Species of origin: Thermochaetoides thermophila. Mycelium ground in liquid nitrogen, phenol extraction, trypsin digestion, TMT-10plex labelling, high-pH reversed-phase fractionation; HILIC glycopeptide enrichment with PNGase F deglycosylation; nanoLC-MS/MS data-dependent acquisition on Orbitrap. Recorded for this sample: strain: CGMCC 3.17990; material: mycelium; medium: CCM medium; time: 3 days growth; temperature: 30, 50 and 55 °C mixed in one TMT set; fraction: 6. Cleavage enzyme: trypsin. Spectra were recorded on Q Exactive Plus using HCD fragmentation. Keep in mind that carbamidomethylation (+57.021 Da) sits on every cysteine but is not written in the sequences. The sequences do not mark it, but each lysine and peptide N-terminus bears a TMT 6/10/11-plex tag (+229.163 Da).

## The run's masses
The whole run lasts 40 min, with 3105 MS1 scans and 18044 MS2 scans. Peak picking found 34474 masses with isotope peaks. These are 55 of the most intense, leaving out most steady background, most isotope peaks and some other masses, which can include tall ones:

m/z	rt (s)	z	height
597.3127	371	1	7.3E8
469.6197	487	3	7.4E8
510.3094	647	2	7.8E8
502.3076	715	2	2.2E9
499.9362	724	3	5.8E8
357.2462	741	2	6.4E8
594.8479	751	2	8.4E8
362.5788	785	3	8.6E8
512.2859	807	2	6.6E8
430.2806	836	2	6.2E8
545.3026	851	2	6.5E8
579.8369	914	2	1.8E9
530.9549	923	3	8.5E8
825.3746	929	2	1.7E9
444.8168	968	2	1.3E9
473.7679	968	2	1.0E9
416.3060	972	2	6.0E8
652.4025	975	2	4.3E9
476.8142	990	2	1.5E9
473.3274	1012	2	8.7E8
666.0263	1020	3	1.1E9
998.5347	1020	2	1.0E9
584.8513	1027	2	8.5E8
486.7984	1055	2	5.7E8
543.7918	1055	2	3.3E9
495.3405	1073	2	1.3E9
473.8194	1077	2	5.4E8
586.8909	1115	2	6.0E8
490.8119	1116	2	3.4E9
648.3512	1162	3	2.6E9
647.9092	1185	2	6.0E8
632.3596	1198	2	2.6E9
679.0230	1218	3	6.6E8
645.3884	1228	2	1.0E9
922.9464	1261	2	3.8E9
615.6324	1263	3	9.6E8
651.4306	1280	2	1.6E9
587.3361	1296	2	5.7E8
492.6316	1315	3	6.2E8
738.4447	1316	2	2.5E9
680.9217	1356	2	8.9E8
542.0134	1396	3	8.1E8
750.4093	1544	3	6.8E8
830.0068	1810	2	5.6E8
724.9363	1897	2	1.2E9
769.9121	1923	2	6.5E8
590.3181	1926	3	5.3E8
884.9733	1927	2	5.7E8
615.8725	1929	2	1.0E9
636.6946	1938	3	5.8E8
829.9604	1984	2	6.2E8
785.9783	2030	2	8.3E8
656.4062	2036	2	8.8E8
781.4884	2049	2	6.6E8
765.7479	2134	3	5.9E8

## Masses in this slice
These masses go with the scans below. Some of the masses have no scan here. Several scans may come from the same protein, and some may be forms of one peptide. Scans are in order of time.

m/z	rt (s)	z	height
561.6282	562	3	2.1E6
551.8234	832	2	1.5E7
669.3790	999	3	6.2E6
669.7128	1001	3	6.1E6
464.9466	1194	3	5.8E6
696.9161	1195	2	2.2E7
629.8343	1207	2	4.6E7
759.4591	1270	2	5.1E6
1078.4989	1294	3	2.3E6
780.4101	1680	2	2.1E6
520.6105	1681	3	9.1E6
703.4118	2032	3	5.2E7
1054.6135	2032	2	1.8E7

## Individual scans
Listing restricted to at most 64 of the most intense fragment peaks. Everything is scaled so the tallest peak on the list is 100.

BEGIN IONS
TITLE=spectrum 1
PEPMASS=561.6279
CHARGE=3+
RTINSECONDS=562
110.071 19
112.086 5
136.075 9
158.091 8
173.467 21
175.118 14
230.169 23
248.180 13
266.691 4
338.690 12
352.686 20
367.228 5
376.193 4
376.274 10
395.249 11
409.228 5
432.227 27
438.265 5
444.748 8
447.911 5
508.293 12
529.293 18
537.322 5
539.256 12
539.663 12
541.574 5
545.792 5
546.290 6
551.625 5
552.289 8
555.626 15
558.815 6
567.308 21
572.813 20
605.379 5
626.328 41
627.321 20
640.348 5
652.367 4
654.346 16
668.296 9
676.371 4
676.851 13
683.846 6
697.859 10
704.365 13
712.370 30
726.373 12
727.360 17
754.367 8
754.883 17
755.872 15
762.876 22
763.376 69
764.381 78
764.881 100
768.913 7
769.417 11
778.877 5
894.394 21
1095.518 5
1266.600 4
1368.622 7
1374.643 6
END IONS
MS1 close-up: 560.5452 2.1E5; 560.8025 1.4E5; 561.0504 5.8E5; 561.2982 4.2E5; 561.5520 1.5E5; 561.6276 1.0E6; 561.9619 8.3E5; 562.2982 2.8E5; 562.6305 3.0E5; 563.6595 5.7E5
Match: SDKPQ(+0.98)EYSGGR (98%)
Ion assignments: imm(R-NH3) (112.086) | imm(Y) (136.075) | y1-NH3 (158.091) | y1 (175.118) | tag ion (230.169) | y4 (376.193) | b3 2+ (395.249) | b2 (432.227) | b5 2+ (508.293) | y5 (539.256) | prec-H2O 3+ (555.626) | b6 2+ (572.813) | y9 2+ (626.328) | b7 2+ (654.346) | y6 (668.296) | y10 2+ (683.846) | b8 2+ (697.859) | b9 2+ (726.373) | b10 2+ (754.883) | y8 (894.394)

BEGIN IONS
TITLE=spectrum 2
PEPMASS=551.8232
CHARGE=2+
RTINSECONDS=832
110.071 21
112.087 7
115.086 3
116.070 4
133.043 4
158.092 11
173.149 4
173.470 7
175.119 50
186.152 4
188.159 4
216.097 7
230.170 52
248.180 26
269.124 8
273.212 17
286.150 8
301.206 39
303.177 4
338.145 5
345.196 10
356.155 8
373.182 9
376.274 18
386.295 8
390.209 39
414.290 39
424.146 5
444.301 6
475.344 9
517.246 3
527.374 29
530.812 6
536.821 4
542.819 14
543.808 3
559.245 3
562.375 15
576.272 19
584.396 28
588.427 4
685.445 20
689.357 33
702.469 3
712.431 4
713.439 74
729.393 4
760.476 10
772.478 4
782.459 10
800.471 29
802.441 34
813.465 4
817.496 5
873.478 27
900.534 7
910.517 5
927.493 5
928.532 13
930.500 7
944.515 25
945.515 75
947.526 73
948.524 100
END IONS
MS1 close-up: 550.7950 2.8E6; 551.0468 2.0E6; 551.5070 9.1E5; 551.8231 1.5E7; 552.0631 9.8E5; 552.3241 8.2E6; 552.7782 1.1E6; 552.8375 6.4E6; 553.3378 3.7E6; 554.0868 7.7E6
Match: AILGESQR (99%)
Ion assignments: imm(R-NH3) (112.087) | y1-NH3 (158.092) | y1 (175.119) | int(SQ) (216.097) | tag ion (230.170) | a1 (273.212) | y2-NH3 (286.150) | b1 (301.206) | y2 (303.177) | y3-NH3 (373.182) | a2 (386.295) | y3 (390.209) | b2 (414.290) | b3 (527.374) | prec-H2O 2+ (542.819) | y5-NH3 (559.245) | y5 (576.272) | b4 (584.396) | a5 (685.445) | y6 (689.357) | b5 (713.439) | a6 (772.478) | b6-H2O (782.459) | b6 (800.471) | y7 (802.441) | a7 (900.534) | b7-H2O (910.517) | b7 (928.532)

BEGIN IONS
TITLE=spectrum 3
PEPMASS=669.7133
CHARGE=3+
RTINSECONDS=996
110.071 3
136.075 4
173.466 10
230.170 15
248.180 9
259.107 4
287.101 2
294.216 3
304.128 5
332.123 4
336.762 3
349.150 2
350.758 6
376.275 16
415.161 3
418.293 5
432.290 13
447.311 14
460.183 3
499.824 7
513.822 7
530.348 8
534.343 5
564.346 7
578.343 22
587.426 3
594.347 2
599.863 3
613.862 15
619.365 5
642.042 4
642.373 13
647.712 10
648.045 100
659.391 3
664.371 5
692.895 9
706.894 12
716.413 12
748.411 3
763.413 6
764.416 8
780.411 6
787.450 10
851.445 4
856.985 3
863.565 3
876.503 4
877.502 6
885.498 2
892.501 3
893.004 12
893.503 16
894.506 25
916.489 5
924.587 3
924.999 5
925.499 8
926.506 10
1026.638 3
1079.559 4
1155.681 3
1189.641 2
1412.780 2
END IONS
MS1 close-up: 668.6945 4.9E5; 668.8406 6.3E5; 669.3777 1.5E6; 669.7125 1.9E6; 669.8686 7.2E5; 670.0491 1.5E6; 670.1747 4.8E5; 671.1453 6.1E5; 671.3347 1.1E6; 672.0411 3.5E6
Match: KLYYEAGEM(+15.99)AK selected as M+1 (99%)
Ion assignments: imm(Y) (136.075) | tag ion (230.170) | b1 2+ (294.216) | b2 2+ (350.758) | y1 (376.275) | b3 2+ (432.290) | y2 (447.311) | b4 2+ (513.822) | y3-CH4SO (530.348) | b5 2+ (578.343) | b1 (587.426) | y3 (594.347) | b6 2+ (613.862) | b7 2+ (642.373) | prec-CH4SO 3+ (648.045) | y4-CH4SO (659.391) | b8 2+ (706.894) | y5-CH4SO (716.413) | y5 (780.411) | y6-CH4SO (787.450) | y6 (851.445) | y7-CH4SO (916.489) | b4 (1026.638) | y8-CH4SO (1079.559) | b5 (1155.681) | b8 (1412.780)

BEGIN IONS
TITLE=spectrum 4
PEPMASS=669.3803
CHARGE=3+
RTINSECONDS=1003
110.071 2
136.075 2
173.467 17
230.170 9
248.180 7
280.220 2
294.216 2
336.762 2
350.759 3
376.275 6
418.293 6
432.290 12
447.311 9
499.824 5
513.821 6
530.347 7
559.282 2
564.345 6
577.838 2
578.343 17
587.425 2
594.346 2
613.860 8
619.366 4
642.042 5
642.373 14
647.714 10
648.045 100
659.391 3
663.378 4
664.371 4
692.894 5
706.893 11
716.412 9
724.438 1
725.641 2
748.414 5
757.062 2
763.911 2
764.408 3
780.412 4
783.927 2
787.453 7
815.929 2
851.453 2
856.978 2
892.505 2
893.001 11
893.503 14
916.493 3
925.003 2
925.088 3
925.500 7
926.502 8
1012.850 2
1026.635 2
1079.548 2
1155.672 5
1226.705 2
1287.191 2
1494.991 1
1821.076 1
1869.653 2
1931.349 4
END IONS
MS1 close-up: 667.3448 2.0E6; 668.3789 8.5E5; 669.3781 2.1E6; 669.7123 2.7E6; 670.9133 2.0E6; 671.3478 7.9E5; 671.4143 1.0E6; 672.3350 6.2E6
Match: KLYYEAGEM(+15.99)AK (99%)
Ion assignments: imm(Y) (136.075) | tag ion (230.170) | b1 2+ (294.216) | b2 2+ (350.759) | y1 (376.275) | b3 2+ (432.290) | y2 (447.311) | b4 2+ (513.821) | y3-CH4SO (530.347) | b5 2+ (578.343) | b1 (587.425) | y3 (594.346) | b6 2+ (613.860) | b7 2+ (642.373) | prec-CH4SO 3+ (648.045) | y4-CH4SO (659.391) | prec-H2O 3+ (663.378) | b8 2+ (706.893) | y5-CH4SO (716.412) | y5 (780.412) | y6-CH4SO (787.453) | b10 2+ (815.929) | y6 (851.453) | y7-CH4SO (916.493) | b4 (1026.635) | y8-CH4SO (1079.548) | b5 (1155.672) | b6 (1226.705)

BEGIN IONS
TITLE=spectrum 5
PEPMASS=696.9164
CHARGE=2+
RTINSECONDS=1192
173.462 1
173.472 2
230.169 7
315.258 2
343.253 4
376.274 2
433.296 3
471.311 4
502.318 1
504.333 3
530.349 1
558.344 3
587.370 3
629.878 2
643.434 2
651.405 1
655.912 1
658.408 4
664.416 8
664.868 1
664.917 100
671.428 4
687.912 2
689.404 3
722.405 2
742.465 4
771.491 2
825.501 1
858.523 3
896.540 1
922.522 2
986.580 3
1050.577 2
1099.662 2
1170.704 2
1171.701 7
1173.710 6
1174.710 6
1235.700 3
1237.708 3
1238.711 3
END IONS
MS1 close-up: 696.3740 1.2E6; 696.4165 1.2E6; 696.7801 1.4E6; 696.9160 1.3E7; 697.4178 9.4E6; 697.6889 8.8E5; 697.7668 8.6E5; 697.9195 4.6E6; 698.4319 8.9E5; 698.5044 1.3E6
Match: LQSLAM(+15.99)AGK (99%)
Ion assignments: tag ion (230.169) | a1 (315.258) | b1 (343.253) | y1 (376.274) | y2 (433.296) | b2 (471.311) | y3 (504.333) | a3 (530.349) | b3 (558.344) | y4-CH4SO (587.370) | a4 (643.434) | y5-CH4SO (658.408) | prec-CH4SO 2+ (664.917) | b4 (671.428) | prec-H2O 2+ (687.912) | y5 (722.405) | b5 (742.465) | y6-CH4SO (771.491) | b6-CH4SO (825.501) | y7-CH4SO (858.523) | b7-CH4SO (896.540) | y7 (922.522) | y8-CH4SO (986.580) | y8 (1050.577)

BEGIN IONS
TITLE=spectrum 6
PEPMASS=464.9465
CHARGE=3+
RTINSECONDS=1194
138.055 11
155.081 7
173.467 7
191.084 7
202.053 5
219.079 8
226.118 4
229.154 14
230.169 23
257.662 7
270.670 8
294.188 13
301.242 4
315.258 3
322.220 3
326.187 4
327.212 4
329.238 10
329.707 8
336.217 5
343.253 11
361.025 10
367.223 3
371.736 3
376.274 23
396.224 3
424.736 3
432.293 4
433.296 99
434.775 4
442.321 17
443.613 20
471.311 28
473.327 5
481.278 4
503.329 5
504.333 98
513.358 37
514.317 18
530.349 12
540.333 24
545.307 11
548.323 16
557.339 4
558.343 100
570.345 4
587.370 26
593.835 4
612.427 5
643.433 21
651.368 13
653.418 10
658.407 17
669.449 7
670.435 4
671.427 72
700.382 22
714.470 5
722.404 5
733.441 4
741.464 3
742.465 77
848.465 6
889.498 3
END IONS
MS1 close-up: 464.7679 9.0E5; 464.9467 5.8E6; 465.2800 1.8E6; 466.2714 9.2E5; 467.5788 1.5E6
The same neutral mass as scan 5, in a different charge state and at about the same time. Shared peaks include that scan's b2, b3, b4, b5, y1, y2, y3 and y5.
Match: LQSLAM(+15.99)AGK (99%)
Ion assignments: int(AM(+15.99)-CO) (191.084) | int(AM(+15.99)) (219.079) | tag ion (230.169) | y4-CH4SO 2+ (294.188) | a1 (315.258) | y4 2+ (326.187) | b1 (343.253) | y1 (376.274) | y2 (433.296) | prec-CH4SO 3+ (443.613) | b2 (471.311) | y3 (504.333) | a3 (530.349) | b3-H2O (540.333) | b3 (558.343) | y4-CH4SO (587.370) | a4 (643.433) | y4 (651.368) | b4-H2O (653.418) | y5-CH4SO (658.407) | b4 (671.427) | a5 (714.470) | y5 (722.404) | b5 (742.465) | b6 (889.498)

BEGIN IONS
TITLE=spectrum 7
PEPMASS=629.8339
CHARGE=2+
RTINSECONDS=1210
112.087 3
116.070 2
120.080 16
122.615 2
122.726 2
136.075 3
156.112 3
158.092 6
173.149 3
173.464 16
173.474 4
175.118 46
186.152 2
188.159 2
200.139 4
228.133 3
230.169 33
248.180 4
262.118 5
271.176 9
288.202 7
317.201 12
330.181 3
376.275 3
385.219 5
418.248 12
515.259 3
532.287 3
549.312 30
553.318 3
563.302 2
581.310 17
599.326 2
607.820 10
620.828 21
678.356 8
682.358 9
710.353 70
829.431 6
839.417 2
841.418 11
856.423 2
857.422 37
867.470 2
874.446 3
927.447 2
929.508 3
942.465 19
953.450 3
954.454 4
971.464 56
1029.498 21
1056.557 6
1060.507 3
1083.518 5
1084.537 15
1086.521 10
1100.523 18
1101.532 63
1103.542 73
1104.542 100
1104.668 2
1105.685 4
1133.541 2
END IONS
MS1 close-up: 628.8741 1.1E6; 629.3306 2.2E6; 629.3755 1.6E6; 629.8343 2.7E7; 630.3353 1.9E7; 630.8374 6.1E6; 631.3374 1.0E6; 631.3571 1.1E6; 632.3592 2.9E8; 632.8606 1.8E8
Match: STYEFNIR (99%)
Ion assignments: imm(R-NH3) (112.087) | imm(F) (120.080) | imm(Y) (136.075) | y1-NH3 (158.092) | y1 (175.118) | int(NI-CO) (200.139) | int(NI) (228.133) | tag ion (230.169) | int(FN) (262.118) | y2-NH3 (271.176) | y2 (288.202) | b1 (317.201) | y3-NH3 (385.219) | b2 (418.248) | y4-NH3 (532.287) | y4 (549.312) | a3 (553.318) | b3-H2O (563.302) | b3 (581.310) | prec-H2O 2+ (620.828) | y5 (678.356) | a4 (682.358) | b4 (710.353) | a5 (829.431) | b5-H2O (839.417) | y6 (841.418) | b5 (857.422) | y7 (942.465) | b6-H2O (953.450) | b6-H2O 13C (954.454) | b6 (971.464)

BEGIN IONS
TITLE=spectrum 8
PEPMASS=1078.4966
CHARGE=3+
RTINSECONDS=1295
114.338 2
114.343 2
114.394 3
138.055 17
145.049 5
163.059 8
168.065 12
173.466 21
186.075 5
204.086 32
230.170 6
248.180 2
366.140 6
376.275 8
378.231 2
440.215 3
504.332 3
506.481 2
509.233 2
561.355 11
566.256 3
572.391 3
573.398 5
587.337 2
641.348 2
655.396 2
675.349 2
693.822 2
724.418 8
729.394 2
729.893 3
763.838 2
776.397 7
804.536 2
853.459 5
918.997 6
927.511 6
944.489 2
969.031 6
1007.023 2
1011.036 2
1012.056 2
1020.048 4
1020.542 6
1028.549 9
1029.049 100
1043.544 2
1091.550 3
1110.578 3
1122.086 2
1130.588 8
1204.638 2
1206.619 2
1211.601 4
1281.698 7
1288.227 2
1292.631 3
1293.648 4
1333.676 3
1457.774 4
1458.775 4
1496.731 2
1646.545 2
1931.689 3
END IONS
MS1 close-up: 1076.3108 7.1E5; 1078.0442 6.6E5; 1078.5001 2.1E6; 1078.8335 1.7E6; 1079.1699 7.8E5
Match: GN(+1378.48)ATPAFLEYGQK selected as M+1 (90%)
Ion assignments: HexNAc fragment oxonium (138.055) | HexNAc-2H2O oxonium (168.065) | HexNAc-H2O oxonium (186.075) | HexNAc oxonium (204.086) | tag ion (230.170) | HexHexNAc oxonium (366.140) | y1 (376.275) | y2 (504.332) | y3 (561.355) | y9 2+ (641.348) | y4 (724.418) | y5 (853.459) | Y0 2+ (927.511) | Y1 2+ (1029.049) | b9 (1130.588) | Y3 2+ (1211.601) | y9 (1281.698) | Y4 2+ (1292.631) | b10 (1293.648) | b11-NH3 (1333.676)

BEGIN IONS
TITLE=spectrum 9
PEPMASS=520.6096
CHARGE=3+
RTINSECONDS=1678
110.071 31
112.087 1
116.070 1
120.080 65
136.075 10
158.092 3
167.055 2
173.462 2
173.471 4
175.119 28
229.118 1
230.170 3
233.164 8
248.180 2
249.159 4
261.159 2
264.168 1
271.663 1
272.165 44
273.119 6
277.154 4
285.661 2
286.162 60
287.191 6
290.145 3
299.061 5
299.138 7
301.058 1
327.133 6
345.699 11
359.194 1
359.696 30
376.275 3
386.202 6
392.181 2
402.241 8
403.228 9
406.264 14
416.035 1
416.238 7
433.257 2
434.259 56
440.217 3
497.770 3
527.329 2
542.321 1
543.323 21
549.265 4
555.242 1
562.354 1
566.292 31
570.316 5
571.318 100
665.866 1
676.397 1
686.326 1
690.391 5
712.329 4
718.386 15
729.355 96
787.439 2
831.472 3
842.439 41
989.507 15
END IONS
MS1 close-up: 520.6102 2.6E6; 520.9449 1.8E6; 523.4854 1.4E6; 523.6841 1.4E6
Match: GFHFIYYLDR (99%)
Ion assignments: imm(H) (110.071) | imm(R-NH3) (112.087) | imm(F) (120.080) | imm(Y) (136.075) | y1-NH3 (158.092) | y1 (175.119) | int(LD) (229.118) | tag ion (230.170) | int(FI-CO) (233.164) | int(FI) (261.159) | y2-NH3 (273.119) | b3-H2O 2+ (277.154) | b3 2+ (286.162) | b1 (287.191) | y2 (290.145) | int(YY-CO) (299.138) | int(YY) (327.133) | b4 2+ (359.696) | y3-NH3 (386.202) | int(YLD) (392.181) | y3 (403.228) | a2 (406.264) | b5 2+ (416.238) | b2 (434.259) | int(IYY) (440.217) | b6 2+ (497.770) | a3 (543.323) | y4-NH3 (549.265) | int(YYLD) (555.242) | y4 (566.292) | b3 (571.318) | a4 (690.391) | y5-NH3 (712.329) | b4 (718.386) | y5 (729.355) | b5 (831.472) | y6 (842.439) | y7 (989.507)

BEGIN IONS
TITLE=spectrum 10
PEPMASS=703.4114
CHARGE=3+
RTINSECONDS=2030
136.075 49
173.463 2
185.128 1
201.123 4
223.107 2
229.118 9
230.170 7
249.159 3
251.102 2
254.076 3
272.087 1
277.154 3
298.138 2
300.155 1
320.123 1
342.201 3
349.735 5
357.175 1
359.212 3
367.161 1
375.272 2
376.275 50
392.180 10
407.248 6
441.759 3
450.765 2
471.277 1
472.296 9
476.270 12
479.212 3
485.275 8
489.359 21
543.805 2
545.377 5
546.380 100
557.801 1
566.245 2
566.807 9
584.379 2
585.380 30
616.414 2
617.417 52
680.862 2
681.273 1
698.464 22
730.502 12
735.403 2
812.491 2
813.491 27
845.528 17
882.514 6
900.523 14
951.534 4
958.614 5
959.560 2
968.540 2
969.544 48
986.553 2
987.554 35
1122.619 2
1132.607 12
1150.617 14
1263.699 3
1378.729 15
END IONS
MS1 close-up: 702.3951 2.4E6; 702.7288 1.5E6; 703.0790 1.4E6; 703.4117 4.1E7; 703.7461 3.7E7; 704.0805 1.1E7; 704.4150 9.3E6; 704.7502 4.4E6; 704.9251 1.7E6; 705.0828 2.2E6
Match: EIILDSSYLDLAGIK (99%)
Ion assignments: imm(Y) (136.075) | int(LA) (185.128) | int(LD-CO) (201.123) | int(SY-CO) (223.107) | int(LD) (229.118) | tag ion (230.170) | int(YL-CO) (249.159) | int(SY) (251.102) | int(YL) (277.154) | int(DLA) (300.155) | int(ILD) (342.201) | int(DLAG) (357.175) | b1 (359.212) | y1 (376.275) | int(YLD) (392.180) | b2 (472.296) | int(SYLD) (479.212) | y2 (489.359) | y3 (546.380) | b3 (585.380) | y4 (617.417) | b4 (698.464) | y5 (730.502) | b5 (813.491) | y6 (845.528) | b6-H2O (882.514) | b6 (900.523) | y7 (958.614) | a7 (959.560) | b7-H2O (969.544) | b7 (987.554) | a8 (1122.619) | b8-H2O (1132.607) | b8 (1150.617) | b9 (1263.699) | b10 (1378.729)

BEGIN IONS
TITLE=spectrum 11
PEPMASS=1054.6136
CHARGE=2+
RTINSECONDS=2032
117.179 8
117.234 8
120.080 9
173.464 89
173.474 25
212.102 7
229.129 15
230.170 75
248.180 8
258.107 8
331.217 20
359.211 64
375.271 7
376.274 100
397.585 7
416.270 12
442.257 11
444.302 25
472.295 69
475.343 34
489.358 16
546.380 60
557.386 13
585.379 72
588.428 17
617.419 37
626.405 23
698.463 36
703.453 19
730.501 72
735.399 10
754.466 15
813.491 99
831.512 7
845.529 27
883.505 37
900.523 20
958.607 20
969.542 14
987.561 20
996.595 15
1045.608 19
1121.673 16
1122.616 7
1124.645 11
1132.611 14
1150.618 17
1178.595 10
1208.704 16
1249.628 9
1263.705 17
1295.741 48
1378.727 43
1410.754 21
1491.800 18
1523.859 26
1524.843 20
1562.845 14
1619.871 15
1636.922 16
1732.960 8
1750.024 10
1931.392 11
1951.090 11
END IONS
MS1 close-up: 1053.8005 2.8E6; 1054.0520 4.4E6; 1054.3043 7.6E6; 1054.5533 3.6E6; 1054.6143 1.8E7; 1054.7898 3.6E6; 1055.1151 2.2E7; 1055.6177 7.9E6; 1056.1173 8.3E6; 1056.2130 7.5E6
The same neutral mass as scan 10, in a different charge state and at about the same time. Shared peaks include that scan's b10, y1, y2, y3, y4, y5, y6 and y7.
Match: EIILDSSYLDLAGIK (99%)
Ion assignments: tag ion (230.170) | a1 (331.217) | b1 (359.211) | y1 (376.274) | a2 (444.302) | b2 (472.295) | y2 (489.358) | y3 (546.380) | a3 (557.386) | b3 (585.379) | y4 (617.419) | b4 (698.463) | y5 (730.501) | b5 (813.491) | y6 (845.529) | b6 (900.523) | y7 (958.607) | b7-H2O (969.542) | b7 (987.561) | prec-H2O 2+ (1045.608) | y8 (1121.673) | a8 (1122.616) | b8-H2O (1132.611) | b8 (1150.618) | y9 (1208.704) | b9 (1263.705) | y10 (1295.741) | b10 (1378.727) | y11 (1410.754) | b11 (1491.800) | y12 (1523.859) | b12 (1562.845) | b13 (1619.871) | y13 (1636.922) | b14 (1732.960) | y14 (1750.024)

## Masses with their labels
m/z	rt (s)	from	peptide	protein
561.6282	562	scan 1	SDKPQ(+0.98)EYSGGR	protein disulfide-isomerase (G0SGB6)
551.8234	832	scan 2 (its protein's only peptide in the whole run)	AILGESQR	Vps72/YL1 C-terminal domain-containing protein (G0S590) (rests on one peptide)
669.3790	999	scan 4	KLYYEAGEM(+15.99)AK	Dihydrolipoamide acetyltransferase component of pyruvate dehydrogenase complex (G0S0D3)
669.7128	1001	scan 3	KLYYEAGEM(+15.99)AK selected as M+1	Dihydrolipoamide acetyltransferase component of pyruvate dehydrogenase complex (G0S0D3)
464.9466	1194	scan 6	LQSLAM(+15.99)AGK	Dihydrolipoamide acetyltransferase component of pyruvate dehydrogenase complex (G0S0D3)
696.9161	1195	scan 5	LQSLAM(+15.99)AGK	Dihydrolipoamide acetyltransferase component of pyruvate dehydrogenase complex (G0S0D3)
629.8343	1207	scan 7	STYEFNIR	Peptidase M1 leukotriene A4 hydrolase/aminopeptidase C-terminal domain-containing protein (G0SE57)
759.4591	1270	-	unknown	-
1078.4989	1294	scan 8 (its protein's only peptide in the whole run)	GN(+1378.48)ATPAFLEYGQK selected as M+1	Peptidase S33 tripeptidyl aminopeptidase-like C-terminal domain-containing protein (G0S310) (rests on one peptide)
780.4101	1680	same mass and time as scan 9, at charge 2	GFHFIYYLDR	Peptidase M1 leukotriene A4 hydrolase/aminopeptidase C-terminal domain-containing protein (G0SE57)
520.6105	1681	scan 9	GFHFIYYLDR	Peptidase M1 leukotriene A4 hydrolase/aminopeptidase C-terminal domain-containing protein (G0SE57)
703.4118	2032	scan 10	EIILDSSYLDLAGIK	Peptidase M1 leukotriene A4 hydrolase/aminopeptidase C-terminal domain-containing protein (G0SE57)
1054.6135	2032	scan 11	EIILDSSYLDLAGIK	Peptidase M1 leukotriene A4 hydrolase/aminopeptidase C-terminal domain-containing protein (G0SE57)

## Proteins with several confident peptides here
- Scans 3, 4, 5 and 6: 2 peptides of Dihydrolipoamide acetyltransferase component of pyruvate dehydrogenase complex (CTHT_0009610, G0S0D3, Chaetomium thermophilum). These scans cover residues 109-119 and 403-411 of its 512 residues.
- Scans 7, 9, 10 and 11: 3 peptides of Peptidase M1 leukotriene A4 hydrolase/aminopeptidase C-terminal domain-containing protein (CTHT_0062520, G0SE57, Chaetomium thermophilum). These scans cover residues 52-66, 155-162 and 386-395 of its 612 residues.